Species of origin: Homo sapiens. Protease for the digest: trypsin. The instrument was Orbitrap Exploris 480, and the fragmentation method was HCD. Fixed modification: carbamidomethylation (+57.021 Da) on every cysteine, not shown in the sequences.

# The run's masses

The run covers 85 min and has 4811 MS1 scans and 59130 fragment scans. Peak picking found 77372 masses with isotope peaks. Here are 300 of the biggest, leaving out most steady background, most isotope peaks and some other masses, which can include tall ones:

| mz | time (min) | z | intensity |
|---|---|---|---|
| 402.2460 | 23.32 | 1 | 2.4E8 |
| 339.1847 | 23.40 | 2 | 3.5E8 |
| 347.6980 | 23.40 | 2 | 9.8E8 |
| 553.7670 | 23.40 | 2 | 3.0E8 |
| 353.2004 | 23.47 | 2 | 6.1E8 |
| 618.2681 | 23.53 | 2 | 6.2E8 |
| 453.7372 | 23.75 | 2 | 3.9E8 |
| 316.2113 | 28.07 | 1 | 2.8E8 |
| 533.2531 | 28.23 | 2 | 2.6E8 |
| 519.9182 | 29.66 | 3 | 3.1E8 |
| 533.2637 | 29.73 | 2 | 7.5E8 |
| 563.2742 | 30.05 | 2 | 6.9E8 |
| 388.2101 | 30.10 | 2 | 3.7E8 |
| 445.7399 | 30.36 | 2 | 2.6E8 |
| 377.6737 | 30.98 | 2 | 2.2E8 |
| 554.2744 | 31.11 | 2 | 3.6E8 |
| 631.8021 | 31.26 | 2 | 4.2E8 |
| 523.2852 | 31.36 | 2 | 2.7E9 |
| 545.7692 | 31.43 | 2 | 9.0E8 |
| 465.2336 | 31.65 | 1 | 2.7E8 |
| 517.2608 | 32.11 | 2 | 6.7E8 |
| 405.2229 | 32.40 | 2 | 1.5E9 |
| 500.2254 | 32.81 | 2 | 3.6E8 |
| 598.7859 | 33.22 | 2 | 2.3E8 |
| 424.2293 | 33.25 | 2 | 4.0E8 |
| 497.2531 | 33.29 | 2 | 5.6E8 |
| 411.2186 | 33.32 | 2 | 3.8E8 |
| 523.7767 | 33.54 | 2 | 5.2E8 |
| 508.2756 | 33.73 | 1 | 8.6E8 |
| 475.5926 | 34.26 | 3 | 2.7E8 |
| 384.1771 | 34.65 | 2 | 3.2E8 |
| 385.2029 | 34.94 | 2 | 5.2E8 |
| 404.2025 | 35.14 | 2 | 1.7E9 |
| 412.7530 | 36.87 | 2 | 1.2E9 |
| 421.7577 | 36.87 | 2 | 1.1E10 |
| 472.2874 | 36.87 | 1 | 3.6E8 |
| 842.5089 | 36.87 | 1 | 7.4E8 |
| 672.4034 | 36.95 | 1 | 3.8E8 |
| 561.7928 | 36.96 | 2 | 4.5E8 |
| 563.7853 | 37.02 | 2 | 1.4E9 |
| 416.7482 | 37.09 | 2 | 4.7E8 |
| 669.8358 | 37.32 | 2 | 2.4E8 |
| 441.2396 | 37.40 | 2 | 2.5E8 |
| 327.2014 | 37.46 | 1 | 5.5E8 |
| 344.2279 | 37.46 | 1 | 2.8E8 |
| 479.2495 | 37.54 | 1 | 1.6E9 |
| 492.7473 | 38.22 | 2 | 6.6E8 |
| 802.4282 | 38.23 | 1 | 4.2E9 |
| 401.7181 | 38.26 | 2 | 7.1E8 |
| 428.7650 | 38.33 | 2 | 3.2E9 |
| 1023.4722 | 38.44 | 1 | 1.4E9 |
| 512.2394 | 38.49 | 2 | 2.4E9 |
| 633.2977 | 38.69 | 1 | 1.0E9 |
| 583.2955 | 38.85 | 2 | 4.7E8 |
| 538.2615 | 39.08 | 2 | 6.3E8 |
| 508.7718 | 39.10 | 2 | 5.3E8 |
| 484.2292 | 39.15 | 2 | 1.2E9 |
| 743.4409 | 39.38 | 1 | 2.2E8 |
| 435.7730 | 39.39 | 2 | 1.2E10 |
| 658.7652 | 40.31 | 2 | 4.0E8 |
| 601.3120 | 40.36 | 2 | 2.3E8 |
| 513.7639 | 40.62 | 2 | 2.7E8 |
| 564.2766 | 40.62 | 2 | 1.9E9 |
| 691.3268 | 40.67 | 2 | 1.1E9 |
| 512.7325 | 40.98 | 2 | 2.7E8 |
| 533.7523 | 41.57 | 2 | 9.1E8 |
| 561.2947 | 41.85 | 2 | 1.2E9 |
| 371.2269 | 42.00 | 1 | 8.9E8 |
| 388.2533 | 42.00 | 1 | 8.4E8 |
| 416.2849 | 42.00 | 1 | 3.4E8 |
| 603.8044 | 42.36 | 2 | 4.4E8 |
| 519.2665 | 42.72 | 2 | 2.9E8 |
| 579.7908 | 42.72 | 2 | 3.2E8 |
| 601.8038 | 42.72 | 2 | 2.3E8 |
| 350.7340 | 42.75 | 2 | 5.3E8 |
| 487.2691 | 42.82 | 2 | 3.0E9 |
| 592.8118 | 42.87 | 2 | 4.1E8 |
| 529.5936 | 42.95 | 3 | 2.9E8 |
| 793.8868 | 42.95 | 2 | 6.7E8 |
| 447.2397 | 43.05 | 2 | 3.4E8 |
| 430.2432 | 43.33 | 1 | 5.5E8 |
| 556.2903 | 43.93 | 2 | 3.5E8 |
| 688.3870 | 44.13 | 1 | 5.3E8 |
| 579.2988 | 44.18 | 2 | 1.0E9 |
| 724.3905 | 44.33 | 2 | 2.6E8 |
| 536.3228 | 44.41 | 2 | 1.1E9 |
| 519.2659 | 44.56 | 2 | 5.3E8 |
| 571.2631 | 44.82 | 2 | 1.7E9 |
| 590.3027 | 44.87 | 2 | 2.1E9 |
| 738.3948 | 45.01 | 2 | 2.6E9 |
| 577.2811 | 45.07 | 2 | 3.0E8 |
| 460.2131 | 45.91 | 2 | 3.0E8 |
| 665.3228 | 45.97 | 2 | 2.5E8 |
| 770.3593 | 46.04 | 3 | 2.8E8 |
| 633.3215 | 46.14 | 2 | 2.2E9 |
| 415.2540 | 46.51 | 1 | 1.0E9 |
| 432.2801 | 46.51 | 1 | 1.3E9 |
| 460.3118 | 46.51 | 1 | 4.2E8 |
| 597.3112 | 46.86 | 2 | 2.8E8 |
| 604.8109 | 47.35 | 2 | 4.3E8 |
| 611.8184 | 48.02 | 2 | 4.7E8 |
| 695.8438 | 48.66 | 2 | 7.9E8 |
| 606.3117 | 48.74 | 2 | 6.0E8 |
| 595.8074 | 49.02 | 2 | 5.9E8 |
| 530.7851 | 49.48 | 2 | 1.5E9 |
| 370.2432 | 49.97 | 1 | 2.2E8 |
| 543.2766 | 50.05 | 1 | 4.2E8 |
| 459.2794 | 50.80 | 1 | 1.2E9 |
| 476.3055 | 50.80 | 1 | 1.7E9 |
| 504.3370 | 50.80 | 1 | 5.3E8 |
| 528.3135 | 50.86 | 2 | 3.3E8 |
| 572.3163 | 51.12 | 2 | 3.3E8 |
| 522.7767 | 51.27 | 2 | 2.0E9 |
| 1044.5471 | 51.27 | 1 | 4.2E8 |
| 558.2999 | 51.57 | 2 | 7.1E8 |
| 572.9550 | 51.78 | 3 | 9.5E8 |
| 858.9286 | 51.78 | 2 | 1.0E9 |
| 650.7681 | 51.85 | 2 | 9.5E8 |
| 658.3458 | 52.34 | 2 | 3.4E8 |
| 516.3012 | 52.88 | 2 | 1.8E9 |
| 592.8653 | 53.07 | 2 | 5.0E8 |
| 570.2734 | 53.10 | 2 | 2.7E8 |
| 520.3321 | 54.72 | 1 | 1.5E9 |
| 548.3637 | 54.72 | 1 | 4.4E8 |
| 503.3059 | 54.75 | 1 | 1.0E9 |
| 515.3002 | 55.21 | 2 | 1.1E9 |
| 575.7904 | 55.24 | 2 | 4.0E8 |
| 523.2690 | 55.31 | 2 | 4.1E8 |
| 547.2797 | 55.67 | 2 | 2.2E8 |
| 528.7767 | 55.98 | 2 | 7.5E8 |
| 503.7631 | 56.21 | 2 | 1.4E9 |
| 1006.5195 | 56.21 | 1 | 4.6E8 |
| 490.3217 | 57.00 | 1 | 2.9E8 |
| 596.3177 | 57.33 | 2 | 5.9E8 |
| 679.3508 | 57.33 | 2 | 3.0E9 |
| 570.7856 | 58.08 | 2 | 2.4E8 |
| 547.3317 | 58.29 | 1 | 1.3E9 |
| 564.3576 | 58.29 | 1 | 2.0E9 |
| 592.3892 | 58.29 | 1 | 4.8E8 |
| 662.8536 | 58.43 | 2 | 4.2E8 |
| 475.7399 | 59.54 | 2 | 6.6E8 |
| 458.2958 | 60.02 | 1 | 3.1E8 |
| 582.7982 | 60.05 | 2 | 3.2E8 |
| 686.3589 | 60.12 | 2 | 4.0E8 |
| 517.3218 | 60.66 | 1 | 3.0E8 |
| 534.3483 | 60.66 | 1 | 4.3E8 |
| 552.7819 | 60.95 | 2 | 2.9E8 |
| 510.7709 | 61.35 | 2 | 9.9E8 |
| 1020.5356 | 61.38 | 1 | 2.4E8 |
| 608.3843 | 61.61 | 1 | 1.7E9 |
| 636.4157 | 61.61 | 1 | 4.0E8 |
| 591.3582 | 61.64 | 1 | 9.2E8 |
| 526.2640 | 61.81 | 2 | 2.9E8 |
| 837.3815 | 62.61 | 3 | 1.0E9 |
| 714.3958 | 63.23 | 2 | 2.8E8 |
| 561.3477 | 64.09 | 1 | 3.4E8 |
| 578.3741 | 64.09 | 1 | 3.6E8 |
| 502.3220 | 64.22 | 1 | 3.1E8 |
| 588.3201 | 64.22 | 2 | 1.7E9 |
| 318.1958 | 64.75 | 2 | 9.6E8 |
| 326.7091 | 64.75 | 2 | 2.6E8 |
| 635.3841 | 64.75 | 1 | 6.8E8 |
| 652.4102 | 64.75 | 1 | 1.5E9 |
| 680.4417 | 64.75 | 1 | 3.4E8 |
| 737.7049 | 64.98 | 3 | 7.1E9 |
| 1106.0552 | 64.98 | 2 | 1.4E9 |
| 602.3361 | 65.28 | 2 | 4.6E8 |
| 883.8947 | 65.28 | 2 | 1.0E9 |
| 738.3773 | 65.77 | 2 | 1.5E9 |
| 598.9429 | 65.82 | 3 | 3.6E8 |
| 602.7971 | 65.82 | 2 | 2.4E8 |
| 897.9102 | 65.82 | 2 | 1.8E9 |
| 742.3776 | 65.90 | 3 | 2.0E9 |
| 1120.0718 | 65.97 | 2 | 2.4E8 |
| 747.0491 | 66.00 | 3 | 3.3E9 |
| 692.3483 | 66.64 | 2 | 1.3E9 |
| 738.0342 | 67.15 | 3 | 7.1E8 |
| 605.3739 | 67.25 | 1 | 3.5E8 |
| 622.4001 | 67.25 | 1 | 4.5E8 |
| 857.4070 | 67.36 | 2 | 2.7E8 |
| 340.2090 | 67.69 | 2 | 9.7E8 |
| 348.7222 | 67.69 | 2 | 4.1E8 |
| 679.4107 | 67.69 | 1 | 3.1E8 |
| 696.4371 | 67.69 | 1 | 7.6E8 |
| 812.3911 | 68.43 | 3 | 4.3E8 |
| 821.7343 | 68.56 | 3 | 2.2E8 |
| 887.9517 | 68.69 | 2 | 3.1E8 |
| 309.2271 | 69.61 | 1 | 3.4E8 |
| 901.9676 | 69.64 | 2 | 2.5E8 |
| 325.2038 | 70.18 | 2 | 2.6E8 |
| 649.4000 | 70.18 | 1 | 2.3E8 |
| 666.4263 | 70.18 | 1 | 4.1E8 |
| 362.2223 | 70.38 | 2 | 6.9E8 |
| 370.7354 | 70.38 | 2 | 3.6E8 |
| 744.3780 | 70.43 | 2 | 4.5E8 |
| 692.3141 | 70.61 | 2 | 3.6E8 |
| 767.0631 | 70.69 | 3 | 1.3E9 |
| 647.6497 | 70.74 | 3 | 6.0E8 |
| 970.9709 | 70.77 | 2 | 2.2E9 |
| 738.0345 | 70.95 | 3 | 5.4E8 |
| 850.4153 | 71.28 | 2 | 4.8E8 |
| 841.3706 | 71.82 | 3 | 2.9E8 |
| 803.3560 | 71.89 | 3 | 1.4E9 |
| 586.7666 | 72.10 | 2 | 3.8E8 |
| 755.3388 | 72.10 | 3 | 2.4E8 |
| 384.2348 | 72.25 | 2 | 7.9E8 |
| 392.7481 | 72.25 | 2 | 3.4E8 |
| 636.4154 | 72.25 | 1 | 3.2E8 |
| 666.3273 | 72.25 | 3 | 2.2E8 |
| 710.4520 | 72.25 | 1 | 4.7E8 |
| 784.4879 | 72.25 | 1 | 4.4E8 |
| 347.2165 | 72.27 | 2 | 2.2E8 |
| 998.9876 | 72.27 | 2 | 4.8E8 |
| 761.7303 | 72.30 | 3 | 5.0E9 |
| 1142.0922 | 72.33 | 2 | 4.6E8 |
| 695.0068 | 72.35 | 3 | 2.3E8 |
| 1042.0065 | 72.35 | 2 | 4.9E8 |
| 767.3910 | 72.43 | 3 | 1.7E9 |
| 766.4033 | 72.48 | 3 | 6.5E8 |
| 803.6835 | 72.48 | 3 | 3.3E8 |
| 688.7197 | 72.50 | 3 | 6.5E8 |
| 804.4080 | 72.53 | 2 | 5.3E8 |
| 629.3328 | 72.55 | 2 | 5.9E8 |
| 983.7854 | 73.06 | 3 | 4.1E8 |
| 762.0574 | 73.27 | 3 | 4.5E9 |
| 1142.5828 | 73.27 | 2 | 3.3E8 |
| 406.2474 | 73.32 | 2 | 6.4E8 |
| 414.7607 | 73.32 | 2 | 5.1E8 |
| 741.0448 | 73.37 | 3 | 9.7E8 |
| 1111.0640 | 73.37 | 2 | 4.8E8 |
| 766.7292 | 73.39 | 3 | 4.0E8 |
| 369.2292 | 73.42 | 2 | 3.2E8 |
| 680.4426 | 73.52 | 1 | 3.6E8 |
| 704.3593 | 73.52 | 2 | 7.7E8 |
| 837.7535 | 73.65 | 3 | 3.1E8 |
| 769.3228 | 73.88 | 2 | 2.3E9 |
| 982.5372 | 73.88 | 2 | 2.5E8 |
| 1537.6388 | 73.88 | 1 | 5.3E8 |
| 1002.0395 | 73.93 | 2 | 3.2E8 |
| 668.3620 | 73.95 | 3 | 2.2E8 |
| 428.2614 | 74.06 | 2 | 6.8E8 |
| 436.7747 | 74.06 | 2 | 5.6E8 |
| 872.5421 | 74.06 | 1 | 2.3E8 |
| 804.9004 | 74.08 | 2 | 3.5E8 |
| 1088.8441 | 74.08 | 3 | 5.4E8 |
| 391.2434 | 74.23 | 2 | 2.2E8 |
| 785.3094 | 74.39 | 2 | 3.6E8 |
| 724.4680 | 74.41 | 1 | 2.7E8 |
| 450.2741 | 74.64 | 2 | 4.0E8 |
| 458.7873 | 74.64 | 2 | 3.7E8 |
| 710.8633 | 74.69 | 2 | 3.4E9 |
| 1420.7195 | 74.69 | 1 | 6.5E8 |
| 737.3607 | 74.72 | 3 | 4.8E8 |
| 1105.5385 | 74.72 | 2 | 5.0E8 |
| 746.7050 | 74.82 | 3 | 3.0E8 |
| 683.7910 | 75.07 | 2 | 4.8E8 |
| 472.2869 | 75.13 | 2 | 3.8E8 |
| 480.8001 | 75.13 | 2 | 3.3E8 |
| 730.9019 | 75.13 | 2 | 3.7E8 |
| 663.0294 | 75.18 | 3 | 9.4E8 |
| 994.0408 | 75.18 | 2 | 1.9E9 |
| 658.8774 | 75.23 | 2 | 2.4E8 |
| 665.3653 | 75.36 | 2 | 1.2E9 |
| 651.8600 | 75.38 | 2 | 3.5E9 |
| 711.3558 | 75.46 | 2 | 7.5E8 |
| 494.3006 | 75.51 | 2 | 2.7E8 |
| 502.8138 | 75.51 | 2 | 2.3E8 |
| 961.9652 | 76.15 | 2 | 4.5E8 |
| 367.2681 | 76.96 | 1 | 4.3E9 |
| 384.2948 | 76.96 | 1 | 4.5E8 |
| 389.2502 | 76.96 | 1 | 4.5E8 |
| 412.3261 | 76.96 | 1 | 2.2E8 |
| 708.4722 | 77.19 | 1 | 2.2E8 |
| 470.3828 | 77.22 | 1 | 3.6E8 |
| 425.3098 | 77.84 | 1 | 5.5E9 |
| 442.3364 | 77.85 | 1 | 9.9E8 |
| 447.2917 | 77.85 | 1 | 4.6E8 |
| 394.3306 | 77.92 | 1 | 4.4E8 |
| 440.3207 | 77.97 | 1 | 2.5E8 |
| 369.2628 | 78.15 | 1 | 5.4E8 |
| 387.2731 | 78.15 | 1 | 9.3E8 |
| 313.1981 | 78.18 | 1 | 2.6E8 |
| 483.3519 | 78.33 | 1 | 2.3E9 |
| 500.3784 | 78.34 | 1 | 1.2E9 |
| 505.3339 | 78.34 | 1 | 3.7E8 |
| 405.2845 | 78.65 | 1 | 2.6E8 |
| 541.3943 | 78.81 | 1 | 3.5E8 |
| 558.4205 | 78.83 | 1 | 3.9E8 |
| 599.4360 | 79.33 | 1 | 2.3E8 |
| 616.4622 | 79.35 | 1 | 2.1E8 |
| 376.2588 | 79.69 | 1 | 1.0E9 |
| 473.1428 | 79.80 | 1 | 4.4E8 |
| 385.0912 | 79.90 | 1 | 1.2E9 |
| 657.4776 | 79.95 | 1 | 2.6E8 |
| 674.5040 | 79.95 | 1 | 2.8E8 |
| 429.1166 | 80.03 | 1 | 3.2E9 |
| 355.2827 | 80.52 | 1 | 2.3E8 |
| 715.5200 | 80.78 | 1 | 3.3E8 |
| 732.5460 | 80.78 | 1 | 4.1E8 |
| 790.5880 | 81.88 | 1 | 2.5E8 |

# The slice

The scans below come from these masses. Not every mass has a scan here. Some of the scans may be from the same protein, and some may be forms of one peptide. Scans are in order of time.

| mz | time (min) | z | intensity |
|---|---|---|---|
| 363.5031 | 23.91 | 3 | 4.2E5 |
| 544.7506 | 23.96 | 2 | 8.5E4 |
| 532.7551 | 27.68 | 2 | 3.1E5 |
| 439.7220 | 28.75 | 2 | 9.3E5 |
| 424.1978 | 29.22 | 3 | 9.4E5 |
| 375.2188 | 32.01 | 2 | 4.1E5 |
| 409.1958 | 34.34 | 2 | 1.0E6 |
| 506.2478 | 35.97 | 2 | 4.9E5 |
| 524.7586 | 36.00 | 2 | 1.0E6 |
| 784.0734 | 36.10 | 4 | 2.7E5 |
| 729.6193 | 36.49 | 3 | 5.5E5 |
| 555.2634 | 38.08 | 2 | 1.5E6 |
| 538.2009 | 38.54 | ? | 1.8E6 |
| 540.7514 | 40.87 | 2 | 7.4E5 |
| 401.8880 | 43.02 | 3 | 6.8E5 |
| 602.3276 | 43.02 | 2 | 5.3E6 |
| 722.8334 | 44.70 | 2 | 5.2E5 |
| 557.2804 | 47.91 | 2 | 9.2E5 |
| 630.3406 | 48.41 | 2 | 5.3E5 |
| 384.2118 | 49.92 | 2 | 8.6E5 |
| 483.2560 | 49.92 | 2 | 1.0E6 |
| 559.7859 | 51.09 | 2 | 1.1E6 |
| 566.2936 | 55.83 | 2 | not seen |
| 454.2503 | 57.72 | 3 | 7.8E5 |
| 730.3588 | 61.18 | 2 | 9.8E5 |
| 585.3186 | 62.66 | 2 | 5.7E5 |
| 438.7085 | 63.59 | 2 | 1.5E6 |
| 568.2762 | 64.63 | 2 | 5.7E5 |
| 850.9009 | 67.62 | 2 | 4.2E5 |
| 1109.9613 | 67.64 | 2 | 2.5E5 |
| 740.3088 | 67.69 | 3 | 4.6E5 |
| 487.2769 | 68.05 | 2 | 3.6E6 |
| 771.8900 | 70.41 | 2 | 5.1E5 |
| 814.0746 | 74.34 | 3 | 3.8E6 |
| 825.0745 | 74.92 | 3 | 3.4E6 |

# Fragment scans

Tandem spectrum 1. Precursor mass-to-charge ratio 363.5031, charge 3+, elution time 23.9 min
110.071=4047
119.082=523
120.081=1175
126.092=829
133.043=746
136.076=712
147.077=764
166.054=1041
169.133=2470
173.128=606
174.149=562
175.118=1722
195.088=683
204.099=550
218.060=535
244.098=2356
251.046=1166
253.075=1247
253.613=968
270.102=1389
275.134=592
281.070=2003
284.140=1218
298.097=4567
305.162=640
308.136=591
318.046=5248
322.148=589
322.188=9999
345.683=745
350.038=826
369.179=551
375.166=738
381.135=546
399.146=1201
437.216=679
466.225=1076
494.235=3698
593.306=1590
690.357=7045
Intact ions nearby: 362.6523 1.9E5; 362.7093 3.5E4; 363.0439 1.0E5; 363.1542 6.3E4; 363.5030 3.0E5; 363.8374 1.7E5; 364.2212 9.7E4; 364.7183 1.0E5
Fragment matches:
mz,ion
175.12,y1 +R
322.19,y2 +F
437.22,y3 +D
494.24,y4 +G
593.31,y5 +V
690.36,y6 +P
345.68,y6^2
399.15,b3 +TCH
305.16,y2-NH3
381.14,b3-H2O
270.10,internal CH-CO
298.10,internal CH
369.18,internal PVGD
110.07,immonium H
120.08,immonium F
133.04,immonium C(cam)
Possible peptides:
1. TCHPVGDFR, confident
Protein: Low-density lipoprotein receptor-related protein 2 (LRP2, P98164)

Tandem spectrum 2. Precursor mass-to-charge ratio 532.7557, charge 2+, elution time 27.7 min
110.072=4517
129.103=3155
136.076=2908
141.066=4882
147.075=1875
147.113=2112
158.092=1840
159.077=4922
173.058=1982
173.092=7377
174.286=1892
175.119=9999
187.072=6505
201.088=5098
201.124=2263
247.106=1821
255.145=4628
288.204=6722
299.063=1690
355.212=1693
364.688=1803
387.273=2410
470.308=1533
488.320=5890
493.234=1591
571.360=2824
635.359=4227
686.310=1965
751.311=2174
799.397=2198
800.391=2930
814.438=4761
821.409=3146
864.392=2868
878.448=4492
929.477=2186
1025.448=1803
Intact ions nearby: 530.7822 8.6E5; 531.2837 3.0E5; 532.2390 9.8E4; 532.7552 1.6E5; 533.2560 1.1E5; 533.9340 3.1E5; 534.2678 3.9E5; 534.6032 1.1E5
Fragment matches:
mz,ion
175.12,y1 +R
288.20,y2 +I
387.27,y3 +V
488.32,y4 +T
635.36,y5 +M[Oxidation]
878.45,y8 +GGE
187.07,b2 +AD
158.09,y1-NH3
470.31,y4-H2O
571.36,y5-CH4SO
929.48,y9-CH4SO
159.08,a2
173.06,internal DG
201.12,internal TV
Possible peptides:
1. ADGGEM[Oxidation]TVIR, confident
Protein: Low-density lipoprotein receptor-related protein 2 (LRP2, P98164)

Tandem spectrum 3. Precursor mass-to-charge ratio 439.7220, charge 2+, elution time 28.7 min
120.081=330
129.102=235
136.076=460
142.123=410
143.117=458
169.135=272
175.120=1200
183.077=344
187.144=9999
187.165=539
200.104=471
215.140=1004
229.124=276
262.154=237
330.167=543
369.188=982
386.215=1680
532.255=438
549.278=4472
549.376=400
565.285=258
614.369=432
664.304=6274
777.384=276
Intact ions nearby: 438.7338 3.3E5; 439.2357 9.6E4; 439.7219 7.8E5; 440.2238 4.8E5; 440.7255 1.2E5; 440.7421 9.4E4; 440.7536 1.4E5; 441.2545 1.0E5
Fragment matches:
mz,ion
175.12,y1 +R
386.22,y3 +PN
549.28,y4 +Y
664.30,y5 +D
777.38,y6 +I
215.14,b2 +TI
330.17,b3 +D
369.19,y3-NH3
532.26,y4-NH3
187.14,a2
136.08,immonium Y
Possible peptides:
1. TIDYPNR, confident
Protein: Low-density lipoprotein receptor-related protein 2 (LRP2, P98164)

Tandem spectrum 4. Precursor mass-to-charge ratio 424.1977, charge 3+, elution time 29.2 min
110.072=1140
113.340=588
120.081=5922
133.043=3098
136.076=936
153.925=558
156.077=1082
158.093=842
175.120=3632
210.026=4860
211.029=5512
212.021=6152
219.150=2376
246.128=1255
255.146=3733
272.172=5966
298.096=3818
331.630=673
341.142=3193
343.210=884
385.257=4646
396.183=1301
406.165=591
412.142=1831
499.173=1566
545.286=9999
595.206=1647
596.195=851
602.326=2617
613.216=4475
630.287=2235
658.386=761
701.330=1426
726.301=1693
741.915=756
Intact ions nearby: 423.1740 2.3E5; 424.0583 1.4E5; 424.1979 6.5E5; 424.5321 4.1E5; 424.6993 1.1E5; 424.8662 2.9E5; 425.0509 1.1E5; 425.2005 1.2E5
Fragment matches:
mz,ion
175.12,y1 +R
272.17,y2 +P
385.26,y3 +I
545.29,y4 +C
298.10,b2 +CH
412.14,b3 +N
499.17,b4 +S
613.22,b5 +N
726.30,b6 +I
158.09,y1-NH3
255.15,y2-NH3
595.21,b5-H2O
596.20,b5-NH3
133.04,a1
110.07,immonium H
Possible peptides:
1. CHNSNICIPR, confident
Protein: Low-density lipoprotein receptor-related protein 2 (LRP2, P98164)

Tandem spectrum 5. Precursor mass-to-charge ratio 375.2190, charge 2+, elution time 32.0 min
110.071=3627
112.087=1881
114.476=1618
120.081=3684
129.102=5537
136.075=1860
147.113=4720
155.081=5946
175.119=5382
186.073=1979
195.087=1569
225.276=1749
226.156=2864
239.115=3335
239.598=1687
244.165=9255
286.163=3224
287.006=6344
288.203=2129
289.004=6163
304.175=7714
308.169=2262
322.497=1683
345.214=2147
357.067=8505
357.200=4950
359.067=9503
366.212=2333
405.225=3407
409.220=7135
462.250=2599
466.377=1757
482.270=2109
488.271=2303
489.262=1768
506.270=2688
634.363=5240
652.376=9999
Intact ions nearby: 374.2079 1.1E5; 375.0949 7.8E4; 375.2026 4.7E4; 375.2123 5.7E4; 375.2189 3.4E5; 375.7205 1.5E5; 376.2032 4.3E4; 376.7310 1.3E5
Fragment matches:
mz,ion
147.11,y1 +K
244.17,y2 +P
345.21,y3 +T
482.27,y4 +H
652.38,y6 +GL
155.08,b2 +PG
405.23,b4 +LH
506.27,b5 +T
129.10,y1-H2O
226.16,y2-H2O
634.36,y6-H2O
366.21,precursor-H2O^2
308.17,internal GLH
409.22,internal GLHT
110.07,immonium H
Possible peptides:
1. PGLHTPK, confident
Protein: Low-density lipoprotein receptor-related protein 2 (LRP2, P98164) (or a close relative)

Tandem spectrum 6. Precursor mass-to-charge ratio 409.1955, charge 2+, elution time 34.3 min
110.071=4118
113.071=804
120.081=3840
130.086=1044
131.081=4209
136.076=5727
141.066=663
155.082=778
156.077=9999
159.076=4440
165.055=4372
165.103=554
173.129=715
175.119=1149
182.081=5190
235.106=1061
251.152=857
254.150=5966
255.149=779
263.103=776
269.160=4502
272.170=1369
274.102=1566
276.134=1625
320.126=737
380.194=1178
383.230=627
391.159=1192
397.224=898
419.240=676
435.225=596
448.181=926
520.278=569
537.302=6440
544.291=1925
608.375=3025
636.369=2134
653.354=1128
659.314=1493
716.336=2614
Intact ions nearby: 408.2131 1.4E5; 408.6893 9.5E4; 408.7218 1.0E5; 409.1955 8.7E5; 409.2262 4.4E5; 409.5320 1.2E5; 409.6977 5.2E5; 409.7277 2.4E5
Fragment matches:
mz,ion
156.08,y1 +H
269.16,y2 +L
397.22,y3 +Q
544.29,y4 +F
659.31,y5 +D
716.34,y6 +G
159.08,b2 +TG
274.10,b3 +D
251.15,y2-H2O
380.19,y3-NH3
141.07,b2-H2O
131.08,a2
235.11,internal DF-CO
263.10,internal DF
276.13,internal FQ
320.13,internal GDF
391.16,internal DFQ
448.18,internal GDFQ
110.07,immonium H
120.08,immonium F
Possible peptides:
1. TGDFQLH, confident
Protein: Non-selective voltage-gated ion channel VDAC2 (VDAC2, P45880)

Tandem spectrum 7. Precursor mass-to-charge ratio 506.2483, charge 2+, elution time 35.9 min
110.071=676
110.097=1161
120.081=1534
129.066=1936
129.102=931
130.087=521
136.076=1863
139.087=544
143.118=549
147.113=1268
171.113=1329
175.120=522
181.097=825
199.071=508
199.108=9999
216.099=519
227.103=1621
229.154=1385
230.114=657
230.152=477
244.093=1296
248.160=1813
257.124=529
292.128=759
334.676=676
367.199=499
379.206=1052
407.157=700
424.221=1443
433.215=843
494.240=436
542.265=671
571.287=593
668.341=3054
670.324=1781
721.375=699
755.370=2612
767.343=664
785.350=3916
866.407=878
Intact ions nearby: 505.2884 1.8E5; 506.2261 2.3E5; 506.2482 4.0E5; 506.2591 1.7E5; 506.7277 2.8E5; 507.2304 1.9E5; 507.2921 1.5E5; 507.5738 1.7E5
Fragment matches:
mz,ion
147.11,y1 +K
367.20,y3 +GY
424.22,y4 +G
571.29,y5 +F
668.34,y6 +P
334.68,y6^2
755.37,y7 +S
129.07,b2 +GA
257.12,b3 +Q
129.10,y1-H2O
130.09,y1-NH3
866.41,y8-NH3
433.22,y8-H2O^2
120.08,immonium F
136.08,immonium Y
Possible peptides:
1. GAQSPFGGYK, confident
Protein: Aldehyde dehydrogenase, mitochondrial (ALDH2, P05091)

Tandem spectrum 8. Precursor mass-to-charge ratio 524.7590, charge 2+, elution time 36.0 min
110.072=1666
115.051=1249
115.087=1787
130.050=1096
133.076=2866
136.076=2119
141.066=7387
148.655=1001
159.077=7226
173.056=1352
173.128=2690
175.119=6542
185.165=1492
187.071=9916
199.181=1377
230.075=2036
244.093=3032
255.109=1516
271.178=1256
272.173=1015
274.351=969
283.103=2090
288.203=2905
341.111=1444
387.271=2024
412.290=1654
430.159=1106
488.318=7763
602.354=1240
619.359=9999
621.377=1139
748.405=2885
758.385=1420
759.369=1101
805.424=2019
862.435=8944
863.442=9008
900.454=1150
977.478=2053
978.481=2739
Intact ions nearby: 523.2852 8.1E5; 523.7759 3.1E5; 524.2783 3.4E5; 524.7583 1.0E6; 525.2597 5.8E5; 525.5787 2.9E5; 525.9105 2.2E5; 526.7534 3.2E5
Relative to scan 2, the neutral mass is about 15.99 Da lighter. Recurring here: that scan's b2, y1, y2, y3 and y4. Moved by the same mass: scan 2's y5 to 619.36.
Fragment matches:
mz,ion
175.12,y1 +R
288.20,y2 +I
387.27,y3 +V
488.32,y4 +T
619.36,y5 +M
748.41,y6 +E
805.42,y7 +G
977.48,y9 +DG
187.07,b2 +AD
244.09,b3 +G
430.16,b5 +GE
271.18,y2-NH3
283.10,b4-H2O
159.08,a2
115.05,internal GG
173.06,internal DG
230.08,internal DGG
Possible peptides:
1. ADGGEMTVIR, confident
Protein: Low-density lipoprotein receptor-related protein 2 (LRP2, P98164)

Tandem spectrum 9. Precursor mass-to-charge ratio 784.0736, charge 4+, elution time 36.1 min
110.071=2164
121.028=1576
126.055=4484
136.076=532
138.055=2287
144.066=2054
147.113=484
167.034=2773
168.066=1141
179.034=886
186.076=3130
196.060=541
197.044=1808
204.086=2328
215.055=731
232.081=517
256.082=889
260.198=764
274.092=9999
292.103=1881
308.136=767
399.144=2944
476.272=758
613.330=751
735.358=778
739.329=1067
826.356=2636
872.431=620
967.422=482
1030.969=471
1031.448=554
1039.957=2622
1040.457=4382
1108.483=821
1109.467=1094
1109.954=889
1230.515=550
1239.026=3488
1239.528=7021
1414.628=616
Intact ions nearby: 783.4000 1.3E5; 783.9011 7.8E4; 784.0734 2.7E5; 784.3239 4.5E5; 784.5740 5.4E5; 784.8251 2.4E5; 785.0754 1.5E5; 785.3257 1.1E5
Fragment matches:
mz,ion
147.11,y1 +K
260.20,y2 +L
476.27,y4 +SE
613.33,y5 +H
872.43,y7 +CV
1414.63,y12
1039.96,y17^2
1108.48,y18^2 +H
739.33,y18^3
399.14,b3 +TCH
1031.45,y17-NH3^2
138.06,ox HexNAc fragment
144.07,ox HexNAc fragment
168.07,ox HexNAc-2H2O
186.08,ox HexNAc-H2O
204.09,ox HexNAc
274.09,ox NeuAc-H2O
292.10,ox NeuAc
826.36,Y0^3
1239.03,Y0^2
110.07,immonium H
136.08,immonium Y
1040.46,y17^2+i
1239.53,Y0^2+i
Possible peptides:
1. TCHPEYFQCTSGHCVHSELK, carrying O-linked sugar of composition HexNAc1Hex1NeuAc1 (+656.228 Da) at an undetermined site, fairly confident
Protein: Low-density lipoprotein receptor-related protein 2 (LRP2, P98164)

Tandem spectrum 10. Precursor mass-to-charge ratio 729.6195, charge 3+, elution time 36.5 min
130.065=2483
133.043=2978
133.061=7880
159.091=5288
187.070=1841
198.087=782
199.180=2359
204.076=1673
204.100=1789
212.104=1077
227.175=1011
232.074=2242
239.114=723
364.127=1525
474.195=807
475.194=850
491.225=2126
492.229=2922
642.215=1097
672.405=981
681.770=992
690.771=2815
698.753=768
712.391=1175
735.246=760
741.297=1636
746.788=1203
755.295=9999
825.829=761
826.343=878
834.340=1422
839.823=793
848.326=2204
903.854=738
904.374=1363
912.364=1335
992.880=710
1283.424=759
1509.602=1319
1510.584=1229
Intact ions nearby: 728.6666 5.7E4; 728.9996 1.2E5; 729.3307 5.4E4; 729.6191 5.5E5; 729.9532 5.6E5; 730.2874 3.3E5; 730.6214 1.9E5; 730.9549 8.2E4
Fragment matches:
mz,ion
133.06,y1 +N
204.10,y2 +A
364.13,y3 +C
1283.42,y10
227.18,b2 +LL
690.77,b11^2
1509.60,b12 +E
755.30,b12^2
848.33,b13^2 +W
912.36,b14^2 +Q
187.07,y2-NH3
681.77,b11-H2O^2
746.79,b12-NH3^2
839.82,b13-NH3^2
903.85,b14-NH3^2
199.18,a2
232.07,internal CA
133.04,immonium C(cam)
159.09,immonium W
Possible peptides:
1. LLCENHHCDSNEWQCAN, confident
Protein: Low-density lipoprotein receptor-related protein 2 (LRP2, P98164)

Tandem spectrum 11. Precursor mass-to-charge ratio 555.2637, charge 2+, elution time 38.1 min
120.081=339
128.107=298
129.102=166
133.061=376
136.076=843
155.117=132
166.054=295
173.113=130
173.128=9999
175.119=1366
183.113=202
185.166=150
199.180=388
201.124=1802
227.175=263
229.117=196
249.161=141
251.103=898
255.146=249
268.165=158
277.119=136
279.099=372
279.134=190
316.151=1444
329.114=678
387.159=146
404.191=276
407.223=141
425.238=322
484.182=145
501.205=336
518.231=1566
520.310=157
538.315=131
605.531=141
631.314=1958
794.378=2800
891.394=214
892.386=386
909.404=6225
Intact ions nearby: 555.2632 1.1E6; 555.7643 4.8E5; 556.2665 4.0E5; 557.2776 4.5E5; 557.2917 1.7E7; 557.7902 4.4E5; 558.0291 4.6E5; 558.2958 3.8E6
Fragment matches:
mz,ion
175.12,y1 +R
404.19,y3 +ND
518.23,y4 +N
631.31,y5 +L
794.38,y6 +Y
909.40,y7 +D
201.12,b2 +SI
316.15,b3 +D
387.16,y3-NH3
501.21,y4-NH3
251.10,y4-NH3^2
891.39,y7-H2O
892.39,y7-NH3
183.11,b2-H2O
173.13,a2
229.12,internal ID
279.10,internal DY
136.08,immonium Y
Possible peptides:
1. SIDYLNNDR, confident
Protein: Low-density lipoprotein receptor-related protein 2 (LRP2, P98164)

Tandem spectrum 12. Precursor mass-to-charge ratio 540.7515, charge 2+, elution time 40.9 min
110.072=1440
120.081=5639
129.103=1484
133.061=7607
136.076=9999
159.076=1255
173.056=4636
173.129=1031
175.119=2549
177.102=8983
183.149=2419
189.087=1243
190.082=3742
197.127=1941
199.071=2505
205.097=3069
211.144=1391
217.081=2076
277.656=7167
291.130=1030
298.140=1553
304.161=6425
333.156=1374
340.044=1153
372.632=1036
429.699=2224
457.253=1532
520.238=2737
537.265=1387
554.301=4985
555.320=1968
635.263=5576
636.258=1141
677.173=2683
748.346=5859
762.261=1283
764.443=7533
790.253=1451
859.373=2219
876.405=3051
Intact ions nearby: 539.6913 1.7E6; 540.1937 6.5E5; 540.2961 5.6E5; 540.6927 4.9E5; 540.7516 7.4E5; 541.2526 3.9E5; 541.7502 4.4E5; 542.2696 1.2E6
Fragment matches:
mz,ion
175.12,y1 +R
304.16,y2 +E
520.24,y4 +TD
635.26,y5 +D
748.35,y6 +L
876.41,y7 +Q
205.10,b2 +GF
333.16,b3 +Q
859.37,y7-NH3
429.70,y7-H2O^2
177.10,a2
120.08,immonium F
Possible peptides:
1. GFQLDTDER, confident
Protein: Low-density lipoprotein receptor-related protein 2 (LRP2, P98164)

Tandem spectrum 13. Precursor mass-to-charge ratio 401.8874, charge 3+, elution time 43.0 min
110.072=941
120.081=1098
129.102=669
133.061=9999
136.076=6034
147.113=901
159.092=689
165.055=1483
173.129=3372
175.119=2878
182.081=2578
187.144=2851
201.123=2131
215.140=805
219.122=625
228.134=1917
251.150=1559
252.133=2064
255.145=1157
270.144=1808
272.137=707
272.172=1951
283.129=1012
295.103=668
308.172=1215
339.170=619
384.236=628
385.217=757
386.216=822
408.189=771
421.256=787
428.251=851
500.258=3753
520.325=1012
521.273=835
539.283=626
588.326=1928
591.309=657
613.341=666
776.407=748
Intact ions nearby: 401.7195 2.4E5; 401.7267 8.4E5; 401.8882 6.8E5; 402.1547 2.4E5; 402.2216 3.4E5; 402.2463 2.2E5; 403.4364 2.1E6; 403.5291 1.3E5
Fragment matches:
mz,ion
175.12,y1 +R
272.17,y2 +P
386.22,y3 +N
500.26,y4 +N
613.34,y5 +L
776.41,y6 +Y
201.12,b2 +TV
428.25,b4 +VQ
591.31,b5 +Y
255.15,y2-NH3
173.13,a2
136.08,immonium Y
Possible peptides:
1. TVVQYLNNPR, confident
Protein: Low-density lipoprotein receptor-related protein 2 (LRP2, P98164)

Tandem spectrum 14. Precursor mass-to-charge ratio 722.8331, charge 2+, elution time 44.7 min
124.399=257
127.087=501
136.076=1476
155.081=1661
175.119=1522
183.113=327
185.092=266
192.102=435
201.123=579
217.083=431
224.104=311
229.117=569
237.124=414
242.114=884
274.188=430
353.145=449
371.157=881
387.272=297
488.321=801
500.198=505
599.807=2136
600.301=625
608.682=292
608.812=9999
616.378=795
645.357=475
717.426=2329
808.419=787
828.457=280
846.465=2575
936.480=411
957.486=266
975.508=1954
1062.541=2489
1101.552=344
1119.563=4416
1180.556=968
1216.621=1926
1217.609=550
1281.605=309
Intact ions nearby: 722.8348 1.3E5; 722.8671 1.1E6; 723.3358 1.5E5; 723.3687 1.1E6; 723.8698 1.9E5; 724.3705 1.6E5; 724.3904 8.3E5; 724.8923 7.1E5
Fragment matches:
mz,ion
175.12,y1 +R
645.36,y5
808.42,y6 +Y
936.48,y7 +Q
1180.56,y9 +DE
1281.61,y10 +T
237.12,a2
136.08,immonium Y
Possible peptides:
1. YTDEQYEVIER, fairly confident
Protein: Low-density lipoprotein receptor-related protein 2 (LRP2, P98164)

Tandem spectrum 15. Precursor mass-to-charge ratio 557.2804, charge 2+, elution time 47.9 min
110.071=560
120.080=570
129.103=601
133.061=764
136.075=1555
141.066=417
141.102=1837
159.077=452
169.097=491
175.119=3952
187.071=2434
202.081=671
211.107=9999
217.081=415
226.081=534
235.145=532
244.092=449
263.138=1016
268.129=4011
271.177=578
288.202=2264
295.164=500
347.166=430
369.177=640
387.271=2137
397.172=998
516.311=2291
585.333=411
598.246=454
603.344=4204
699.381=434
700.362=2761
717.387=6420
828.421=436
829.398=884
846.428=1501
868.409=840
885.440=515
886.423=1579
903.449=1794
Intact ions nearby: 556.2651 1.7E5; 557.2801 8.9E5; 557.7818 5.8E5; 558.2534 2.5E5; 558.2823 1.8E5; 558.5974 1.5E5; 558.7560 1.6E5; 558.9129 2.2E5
Fragment matches:
mz,ion
175.12,y1 +R
288.20,y2 +I
387.27,y3 +V
516.31,y4 +E
603.34,y5 +S
717.39,y6 +N
846.43,y7 +E
903.45,y8 +G
211.11,b2 +IN[Ammonia-loss]
268.13,b3 +G
397.17,b4 +E
598.25,b6 +NS
271.18,y2-NH3
585.33,y5-H2O
699.38,y6-H2O
700.36,y6-NH3
828.42,y7-H2O
829.40,y7-NH3
885.44,y8-H2O
886.42,y8-NH3
369.18,a4
159.08,internal GE-CO
187.07,internal GE
202.08,internal NS
217.08,internal SE
226.08,internal EN-H2O
244.09,internal EN
Possible peptides:
1. IN[Ammonia-loss]GENSEVIR, leaning
Protein: Low-density lipoprotein receptor-related protein 2 (LRP2, P98164), if the peptide is right

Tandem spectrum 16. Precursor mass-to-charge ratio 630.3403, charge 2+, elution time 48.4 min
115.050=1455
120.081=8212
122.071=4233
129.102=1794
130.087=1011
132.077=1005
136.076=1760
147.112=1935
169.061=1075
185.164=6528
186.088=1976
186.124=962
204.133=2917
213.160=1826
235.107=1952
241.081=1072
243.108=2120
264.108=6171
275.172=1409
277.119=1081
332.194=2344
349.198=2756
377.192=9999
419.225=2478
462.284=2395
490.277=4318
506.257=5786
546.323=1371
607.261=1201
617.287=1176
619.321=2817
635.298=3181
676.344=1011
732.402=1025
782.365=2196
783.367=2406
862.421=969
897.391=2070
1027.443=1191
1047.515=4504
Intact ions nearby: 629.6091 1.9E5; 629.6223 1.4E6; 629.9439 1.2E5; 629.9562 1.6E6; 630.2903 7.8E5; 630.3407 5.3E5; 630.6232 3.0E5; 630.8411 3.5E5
Fragment matches:
mz,ion
147.11,y1 +K
546.32,y6
732.40,y7 +W
1047.52,y11
213.16,b2 +IV
129.10,y1-H2O
130.09,y1-NH3
185.16,a2
Possible peptides:
1. IVGSGNWGSAIAK, fairly confident
Protein: Glycerol-3-phosphate dehydrogenase [NAD(+)], cytoplasmic (GPD1, P21695)

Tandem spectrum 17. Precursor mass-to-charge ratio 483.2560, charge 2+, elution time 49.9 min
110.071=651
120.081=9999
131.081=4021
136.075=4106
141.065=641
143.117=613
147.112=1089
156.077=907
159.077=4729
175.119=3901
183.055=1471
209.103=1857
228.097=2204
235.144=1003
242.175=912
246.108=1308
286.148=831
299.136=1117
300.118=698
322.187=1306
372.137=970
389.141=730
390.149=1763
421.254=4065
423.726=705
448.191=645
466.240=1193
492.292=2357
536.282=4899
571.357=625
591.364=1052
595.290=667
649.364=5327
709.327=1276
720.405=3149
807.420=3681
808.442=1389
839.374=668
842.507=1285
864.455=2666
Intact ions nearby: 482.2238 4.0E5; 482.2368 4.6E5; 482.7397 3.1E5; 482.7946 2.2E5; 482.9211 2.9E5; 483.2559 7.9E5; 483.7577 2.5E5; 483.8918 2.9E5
Fragment matches:
mz,ion
175.12,y1 +R
421.25,y3 +FV
536.28,y4 +D
649.36,y5 +L
720.41,y6 +A
864.46,y8 +GS
159.08,b2 +TG
246.11,b3 +S
423.73,y8-H2O^2
141.07,b2-H2O
228.10,b3-H2O
299.14,b4-H2O
131.08,a2
120.08,immonium F
Possible peptides:
1. TGSALDFVR, confident
Protein: Collagen alpha-3(VI) chain (COL6A3, P12111)

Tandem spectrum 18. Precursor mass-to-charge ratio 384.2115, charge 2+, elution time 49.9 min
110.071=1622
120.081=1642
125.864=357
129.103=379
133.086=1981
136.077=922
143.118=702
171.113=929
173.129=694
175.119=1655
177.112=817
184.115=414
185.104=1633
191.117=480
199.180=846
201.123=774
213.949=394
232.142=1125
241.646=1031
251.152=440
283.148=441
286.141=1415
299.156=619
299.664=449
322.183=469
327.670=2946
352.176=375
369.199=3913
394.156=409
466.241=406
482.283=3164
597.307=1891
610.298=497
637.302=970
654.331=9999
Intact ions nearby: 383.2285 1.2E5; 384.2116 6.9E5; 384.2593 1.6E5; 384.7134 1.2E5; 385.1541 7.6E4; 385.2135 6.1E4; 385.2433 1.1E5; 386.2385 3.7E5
Fragment matches:
mz,ion
175.12,y1 +R
232.14,y2 +G
369.20,y3 +H
482.28,y4 +I
241.65,y4^2
597.31,y5 +D
299.16,y5^2
654.33,y6 +G
327.67,y6^2
171.11,b2 +IG
286.14,b3 +D
352.18,y3-NH3
637.30,y6-NH3
143.12,a2
251.15,internal IH
110.07,immonium H
Possible peptides:
1. IGDIHGR, confident
Protein: Low-density lipoprotein receptor-related protein 2 (LRP2, P98164)

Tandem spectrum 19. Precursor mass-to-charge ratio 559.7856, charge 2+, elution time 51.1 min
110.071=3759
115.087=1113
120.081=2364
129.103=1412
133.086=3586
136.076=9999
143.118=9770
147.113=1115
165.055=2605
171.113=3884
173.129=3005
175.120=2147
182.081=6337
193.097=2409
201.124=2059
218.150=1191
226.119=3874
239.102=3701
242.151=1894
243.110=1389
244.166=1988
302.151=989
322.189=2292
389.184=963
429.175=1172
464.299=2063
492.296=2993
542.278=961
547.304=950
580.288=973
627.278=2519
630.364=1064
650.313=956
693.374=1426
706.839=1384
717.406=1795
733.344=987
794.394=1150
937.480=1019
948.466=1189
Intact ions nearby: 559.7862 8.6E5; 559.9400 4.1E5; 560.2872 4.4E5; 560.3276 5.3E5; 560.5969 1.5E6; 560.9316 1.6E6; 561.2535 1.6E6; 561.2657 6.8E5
Fragment matches:
mz,ion
182.08,y1 +Y
239.10,y2 +G
627.28,y5 +PQY
948.47,y8 +ALH
171.11,b2 +GL
242.15,b3 +A
492.30,b5 +LH
717.41,b7 +PQ
937.48,b9 +YG
143.12,a2
464.30,a5
226.12,internal PQ
322.19,internal ALH
389.18,internal PQY
110.07,immonium H
136.08,immonium Y
Possible peptides:
1. GLALHPQYGY, confident
Protein: Low-density lipoprotein receptor-related protein 2 (LRP2, P98164)

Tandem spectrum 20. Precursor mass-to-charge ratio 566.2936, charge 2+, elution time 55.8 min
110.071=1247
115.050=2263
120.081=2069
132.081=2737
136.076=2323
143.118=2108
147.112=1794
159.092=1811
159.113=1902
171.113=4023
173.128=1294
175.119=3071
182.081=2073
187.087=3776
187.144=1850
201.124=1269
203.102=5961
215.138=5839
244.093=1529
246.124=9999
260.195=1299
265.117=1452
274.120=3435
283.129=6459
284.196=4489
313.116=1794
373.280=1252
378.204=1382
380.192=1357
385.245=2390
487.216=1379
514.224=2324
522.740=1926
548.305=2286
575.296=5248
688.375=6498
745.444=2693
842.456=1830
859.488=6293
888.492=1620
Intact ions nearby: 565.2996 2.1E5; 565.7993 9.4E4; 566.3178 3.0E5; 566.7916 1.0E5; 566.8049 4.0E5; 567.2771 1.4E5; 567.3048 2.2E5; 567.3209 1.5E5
Fragment matches:
mz,ion
175.12,y1 +R
575.30,y4 +WVD
688.38,y5 +I
888.49,y7 +SI
244.09,b2 +EN
842.46,b7
313.12,b3-H2O
159.09,immonium W
Possible peptides:
1. ENSIIWVDR, confident
Protein: Low-density lipoprotein receptor-related protein 2 (LRP2, P98164)

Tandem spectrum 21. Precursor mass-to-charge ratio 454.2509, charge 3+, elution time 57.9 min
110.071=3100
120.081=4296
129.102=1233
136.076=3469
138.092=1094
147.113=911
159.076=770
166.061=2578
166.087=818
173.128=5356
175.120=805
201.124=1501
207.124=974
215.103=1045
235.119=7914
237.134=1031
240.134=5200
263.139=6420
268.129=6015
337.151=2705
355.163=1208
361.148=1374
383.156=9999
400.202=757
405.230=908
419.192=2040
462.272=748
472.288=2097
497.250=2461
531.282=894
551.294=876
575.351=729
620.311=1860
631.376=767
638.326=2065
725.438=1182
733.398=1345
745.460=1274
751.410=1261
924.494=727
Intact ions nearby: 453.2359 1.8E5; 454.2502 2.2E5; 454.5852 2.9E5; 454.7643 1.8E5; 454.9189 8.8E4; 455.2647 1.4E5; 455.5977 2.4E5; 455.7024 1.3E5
Fragment matches:
mz,ion
166.09,y1 +F
263.14,y2 +P
400.20,y3 +H
497.25,y4 +P
924.49,y9
531.28,y10^2 +H
201.12,b2 +TV
551.29,b6
638.33,b7 +S
751.41,b8 +L
620.31,b7-H2O
733.40,b8-H2O
173.13,a2
110.07,immonium H
120.08,immonium F
Possible peptides:
1. TVVHGGSLIPHPF, confident
Protein: Low-density lipoprotein receptor-related protein 2 (LRP2, P98164)

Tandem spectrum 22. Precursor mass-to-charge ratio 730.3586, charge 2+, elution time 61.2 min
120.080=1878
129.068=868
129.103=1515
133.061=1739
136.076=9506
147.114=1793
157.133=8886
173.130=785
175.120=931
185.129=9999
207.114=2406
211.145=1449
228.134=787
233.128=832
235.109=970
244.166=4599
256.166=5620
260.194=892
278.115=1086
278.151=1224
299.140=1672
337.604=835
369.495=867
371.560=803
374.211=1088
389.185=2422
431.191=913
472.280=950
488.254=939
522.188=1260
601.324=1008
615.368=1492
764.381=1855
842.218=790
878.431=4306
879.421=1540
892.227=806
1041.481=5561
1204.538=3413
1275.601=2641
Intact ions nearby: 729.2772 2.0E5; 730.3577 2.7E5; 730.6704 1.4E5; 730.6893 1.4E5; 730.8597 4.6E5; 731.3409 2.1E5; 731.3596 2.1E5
Fragment matches:
mz,ion
147.11,y1 +K
244.17,y2 +P
472.28,y4 +DL
601.32,y5 +E
764.38,y6 +Y
878.43,y7 +N
1041.48,y8 +Y
1204.54,y9 +Y
1275.60,y10 +A
185.13,b2 +AL
256.17,b3 +A
129.10,y1-H2O
157.13,a2
207.11,internal AY-CO
211.15,internal LP
235.11,internal AY
278.12,internal YN
522.19,internal NYED
136.08,immonium Y
Possible peptides:
1. ALAYYNYEDLPK, confident
Protein: Acyl-coenzyme A thioesterase 1 (ACOT1, Q86TX2) (or a close relative)

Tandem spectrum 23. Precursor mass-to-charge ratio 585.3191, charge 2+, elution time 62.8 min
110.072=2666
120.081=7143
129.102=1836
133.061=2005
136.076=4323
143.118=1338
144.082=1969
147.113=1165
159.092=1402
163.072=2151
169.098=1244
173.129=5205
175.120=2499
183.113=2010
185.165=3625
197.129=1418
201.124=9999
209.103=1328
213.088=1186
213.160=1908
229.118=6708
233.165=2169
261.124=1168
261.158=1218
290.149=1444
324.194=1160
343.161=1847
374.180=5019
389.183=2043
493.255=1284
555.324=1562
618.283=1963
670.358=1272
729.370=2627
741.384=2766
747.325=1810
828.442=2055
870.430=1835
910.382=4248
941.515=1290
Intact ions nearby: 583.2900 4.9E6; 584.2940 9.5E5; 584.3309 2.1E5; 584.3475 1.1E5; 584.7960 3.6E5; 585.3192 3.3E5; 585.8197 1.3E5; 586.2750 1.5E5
Fragment matches:
mz,ion
374.18,y3 +HAF
729.37,y7
828.44,y8 +V
941.52,y9 +I
229.12,b2 +EV
555.32,b5 +IVN
324.19,b3-H2O
201.12,a2
110.07,immonium H
120.08,immonium F
Possible peptides:
1. EVIVNAAVHAF, confident
Protein: Low-density lipoprotein receptor-related protein 2 (LRP2, P98164)

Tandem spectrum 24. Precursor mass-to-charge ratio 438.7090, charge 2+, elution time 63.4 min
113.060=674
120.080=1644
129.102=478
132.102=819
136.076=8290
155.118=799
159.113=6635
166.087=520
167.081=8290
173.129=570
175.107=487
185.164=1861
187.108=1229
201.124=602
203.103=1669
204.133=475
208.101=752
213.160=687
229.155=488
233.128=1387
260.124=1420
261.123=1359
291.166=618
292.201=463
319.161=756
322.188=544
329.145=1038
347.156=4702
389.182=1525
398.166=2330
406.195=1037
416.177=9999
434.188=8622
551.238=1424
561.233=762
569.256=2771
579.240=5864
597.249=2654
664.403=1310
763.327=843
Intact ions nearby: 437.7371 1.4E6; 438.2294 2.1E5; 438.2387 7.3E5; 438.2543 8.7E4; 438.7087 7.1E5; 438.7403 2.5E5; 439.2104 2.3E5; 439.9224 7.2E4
Fragment matches:
mz,ion
204.13,y2 +GK
319.16,y3 +D
406.20,y4 +S
763.33,y7 +LD[Dehydrated]M[Oxidation]
129.10,y1-H2O
187.11,y2-NH3
Possible peptides:
1. ILD[Dehydrated]M[Oxidation]SDGK, doubtful
Protein: Centrosome-associated protein 350 (CEP350, Q5VT06), if the peptide is right

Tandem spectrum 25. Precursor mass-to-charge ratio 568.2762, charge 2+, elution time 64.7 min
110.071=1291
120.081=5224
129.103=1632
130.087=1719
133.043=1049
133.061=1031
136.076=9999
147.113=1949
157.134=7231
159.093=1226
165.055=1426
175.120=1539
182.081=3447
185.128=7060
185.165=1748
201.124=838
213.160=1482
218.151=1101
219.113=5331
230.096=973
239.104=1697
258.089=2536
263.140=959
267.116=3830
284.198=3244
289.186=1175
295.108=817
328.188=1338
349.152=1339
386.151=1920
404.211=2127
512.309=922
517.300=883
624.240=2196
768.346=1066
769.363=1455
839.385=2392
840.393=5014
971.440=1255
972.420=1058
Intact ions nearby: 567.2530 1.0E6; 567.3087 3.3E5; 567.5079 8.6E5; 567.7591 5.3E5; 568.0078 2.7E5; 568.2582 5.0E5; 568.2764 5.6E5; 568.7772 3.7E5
Fragment matches:
mz,ion
182.08,y1 +Y
239.10,y2 +G
624.24,y5 +PCQ
185.13,b2 +AI
284.20,b3 +V
512.31,b5 +LD
349.15,y3-H2O
157.13,a2
328.19,internal VLD
386.15,internal PCQ
133.04,immonium C(cam)
136.08,immonium Y
Possible peptides:
1. AIVLDPCQGY, confident
Protein: Low-density lipoprotein receptor-related protein 2 (LRP2, P98164)

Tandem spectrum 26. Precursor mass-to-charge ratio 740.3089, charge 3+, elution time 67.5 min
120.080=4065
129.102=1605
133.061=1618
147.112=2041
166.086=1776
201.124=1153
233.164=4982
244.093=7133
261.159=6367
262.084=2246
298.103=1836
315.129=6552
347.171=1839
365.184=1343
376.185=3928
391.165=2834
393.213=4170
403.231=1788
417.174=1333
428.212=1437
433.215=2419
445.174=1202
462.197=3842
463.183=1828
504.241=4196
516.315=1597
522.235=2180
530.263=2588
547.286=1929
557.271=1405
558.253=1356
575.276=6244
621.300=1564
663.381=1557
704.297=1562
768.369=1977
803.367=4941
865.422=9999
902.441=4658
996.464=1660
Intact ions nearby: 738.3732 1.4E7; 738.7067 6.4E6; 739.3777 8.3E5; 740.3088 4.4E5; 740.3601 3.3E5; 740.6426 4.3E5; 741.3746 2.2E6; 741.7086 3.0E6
Fragment matches:
mz,ion
147.11,y1 +K
522.24,y4 +CSQ
621.30,y5 +V
768.37,y6 +F
865.42,y7 +P
433.22,y7^2
996.46,y8 +M
262.08,b2 +TC
704.30,b6
129.10,y1-H2O
120.08,immonium F
Possible peptides:
1. TCVDIDECTEMPFVCSQK, fairly confident
Protein: Low-density lipoprotein receptor-related protein 2 (LRP2, P98164)

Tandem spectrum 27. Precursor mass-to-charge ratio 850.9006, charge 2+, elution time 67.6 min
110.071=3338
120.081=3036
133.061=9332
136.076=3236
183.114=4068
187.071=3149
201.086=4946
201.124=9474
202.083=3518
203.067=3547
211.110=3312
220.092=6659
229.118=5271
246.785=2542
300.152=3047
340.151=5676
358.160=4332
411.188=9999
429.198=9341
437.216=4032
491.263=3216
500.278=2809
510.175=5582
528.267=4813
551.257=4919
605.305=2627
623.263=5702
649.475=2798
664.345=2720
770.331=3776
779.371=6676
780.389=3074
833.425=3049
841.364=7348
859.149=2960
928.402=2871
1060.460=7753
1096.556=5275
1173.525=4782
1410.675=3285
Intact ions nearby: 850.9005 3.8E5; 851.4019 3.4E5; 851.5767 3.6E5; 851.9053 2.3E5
Fragment matches:
mz,ion
133.06,y1 +N
220.09,y2 +S
1060.46,y9
1173.53,y10 +I
229.12,b2 +EV
358.16,b3 +E
429.20,b4 +A
528.27,b5 +V
1410.68,b12
202.08,y2-H2O
203.07,y2-NH3
211.11,b2-H2O
340.15,b3-H2O
411.19,b4-H2O
201.12,a2
201.09,internal EA
510.18,internal PDHC
623.26,internal PDHCI
770.33,internal PDHCIF
110.07,immonium H
120.08,immonium F
Possible peptides:
1. EVEAVIPDHCIFASN, confident
Protein: Trifunctional enzyme subunit alpha, mitochondrial (HADHA, P40939)

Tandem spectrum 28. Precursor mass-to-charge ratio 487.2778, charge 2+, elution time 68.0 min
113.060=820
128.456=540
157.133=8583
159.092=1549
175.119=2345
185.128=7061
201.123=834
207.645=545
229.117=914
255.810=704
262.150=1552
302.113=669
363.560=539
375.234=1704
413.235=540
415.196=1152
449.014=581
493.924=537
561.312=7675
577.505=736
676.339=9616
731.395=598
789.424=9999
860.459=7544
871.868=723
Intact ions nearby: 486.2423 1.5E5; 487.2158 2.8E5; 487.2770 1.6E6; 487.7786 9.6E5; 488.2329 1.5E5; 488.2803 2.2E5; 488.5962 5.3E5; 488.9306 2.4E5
Fragment matches:
mz,ion
175.12,y1 +R
262.15,y2 +S
375.23,y3 +I
561.31,y4 +W
676.34,y5 +D
789.42,y6 +L
860.46,y7 +A
185.13,b2 +LA
413.24,b4 +LD
157.13,a2
201.12,internal IS
229.12,internal LD
302.11,internal DW
415.20,internal LDW
159.09,immonium W
Possible peptides:
1. LALDWISR, confident
Protein: Low-density lipoprotein receptor-related protein 2 (LRP2, P98164)

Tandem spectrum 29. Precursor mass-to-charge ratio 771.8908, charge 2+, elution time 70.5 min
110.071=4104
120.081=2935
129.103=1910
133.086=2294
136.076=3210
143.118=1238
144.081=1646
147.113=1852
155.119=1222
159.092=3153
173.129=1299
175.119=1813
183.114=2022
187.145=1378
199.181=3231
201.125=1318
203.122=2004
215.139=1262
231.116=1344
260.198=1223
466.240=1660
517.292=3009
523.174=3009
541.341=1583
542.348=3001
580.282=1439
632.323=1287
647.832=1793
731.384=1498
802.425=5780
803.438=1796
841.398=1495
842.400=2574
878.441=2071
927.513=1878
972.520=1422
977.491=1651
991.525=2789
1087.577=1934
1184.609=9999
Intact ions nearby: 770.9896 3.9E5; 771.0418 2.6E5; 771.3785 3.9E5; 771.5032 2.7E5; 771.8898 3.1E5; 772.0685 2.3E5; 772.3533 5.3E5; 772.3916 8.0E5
Fragment matches:
mz,ion
175.12,y1 +R
517.29,y4 +WVG
632.32,y5 +D
731.38,y6 +V
802.43,y7 +A
972.52,y9 +GI
1184.61,y11 +PD
231.12,b2 +VM
647.83,y12-H2O^2
203.12,a2
159.09,immonium W
Possible peptides:
1. VMQPDGIAVDWVGR, confident
Protein: Low-density lipoprotein receptor-related protein 2 (LRP2, P98164)

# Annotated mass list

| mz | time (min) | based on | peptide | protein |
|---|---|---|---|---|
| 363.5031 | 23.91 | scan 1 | TCHPVGDFR | LRP2 |
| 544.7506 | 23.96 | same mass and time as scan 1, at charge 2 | TCHPVGDFR | LRP2 |
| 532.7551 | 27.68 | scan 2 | ADGGEM[Oxidation]TVIR | LRP2 |
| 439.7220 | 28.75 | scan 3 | TIDYPNR | LRP2 |
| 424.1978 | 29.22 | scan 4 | CHNSNICIPR | LRP2 |
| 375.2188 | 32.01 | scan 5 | PGLHTPK | LRP2 (or a close relative) |
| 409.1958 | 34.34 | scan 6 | TGDFQLH | VDAC2 |
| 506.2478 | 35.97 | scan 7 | GAQSPFGGYK | ALDH2 |
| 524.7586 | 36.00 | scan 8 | ADGGEMTVIR | LRP2 |
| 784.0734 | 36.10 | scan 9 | TCHPEYFQCTSGHCVHSELK and O-linked sugar of composition HexNAc1Hex1NeuAc1 (+656.228 Da), position not fixed by the fragments | LRP2 |
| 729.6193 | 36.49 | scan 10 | LLCENHHCDSNEWQCAN | LRP2 |
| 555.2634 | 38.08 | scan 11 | SIDYLNNDR | LRP2 |
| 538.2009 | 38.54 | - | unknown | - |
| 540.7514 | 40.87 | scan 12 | GFQLDTDER | LRP2 |
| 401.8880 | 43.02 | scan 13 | TVVQYLNNPR | LRP2 |
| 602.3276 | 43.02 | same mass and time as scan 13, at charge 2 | TVVQYLNNPR | LRP2 |
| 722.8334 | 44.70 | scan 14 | YTDEQYEVIER | LRP2 |
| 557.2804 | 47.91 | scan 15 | IN[Ammonia-loss]GENSEVIR (uncertain) | LRP2, if the peptide is right |
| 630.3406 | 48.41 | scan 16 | IVGSGNWGSAIAK | GPD1 |
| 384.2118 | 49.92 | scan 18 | IGDIHGR | LRP2 |
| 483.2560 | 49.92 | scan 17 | TGSALDFVR | COL6A3 |
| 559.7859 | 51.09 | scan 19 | GLALHPQYGY | LRP2 |
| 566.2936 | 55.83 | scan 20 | ENSIIWVDR | LRP2 |
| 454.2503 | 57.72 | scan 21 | TVVHGGSLIPHPF | LRP2 |
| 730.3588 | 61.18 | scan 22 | ALAYYNYEDLPK | ACOT1 (or a close relative) |
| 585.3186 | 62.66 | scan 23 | EVIVNAAVHAF | LRP2 |
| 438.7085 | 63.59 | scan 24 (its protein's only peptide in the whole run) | ILD[Dehydrated]M[Oxidation]SDGK (only a guess) | CEP350, if the peptide is right (rests on one peptide) |
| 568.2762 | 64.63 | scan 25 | AIVLDPCQGY | LRP2 |
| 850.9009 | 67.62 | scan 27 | EVEAVIPDHCIFASN | HADHA |
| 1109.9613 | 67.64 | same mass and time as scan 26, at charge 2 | TCVDIDECTEMPFVCSQK | LRP2 |
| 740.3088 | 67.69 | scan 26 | TCVDIDECTEMPFVCSQK | LRP2 |
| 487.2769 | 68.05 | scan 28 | LALDWISR | LRP2 |
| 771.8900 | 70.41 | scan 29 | VMQPDGIAVDWVGR | LRP2 |
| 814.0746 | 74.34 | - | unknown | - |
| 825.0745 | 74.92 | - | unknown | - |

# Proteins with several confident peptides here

- Scans 1, 2, 3, 4, 5, 8, 9, 10, 11, 12, 13, 14, 18, 19, 20, 21, 23, 25, 26, 28 and 29: 20 peptides of Low-density lipoprotein receptor-related protein 2 (LRP2, P98164). These scans cover residues 406-412, 593-605, 694-702, 820-829, 942-951, 1604-1610, 1826-1833, 1975-1985, 2287-2295, 2361-2367, 2511-2520, 2586-2596, 2829-2838, 3149-3166, 3325-3334, 3587-3603, 3718-3726, 3797-3816, 4141-4154 and 4235-4243 of its 4655 residues. 1 of the peptides could also come from a close relative. Scan 15 may belong here too.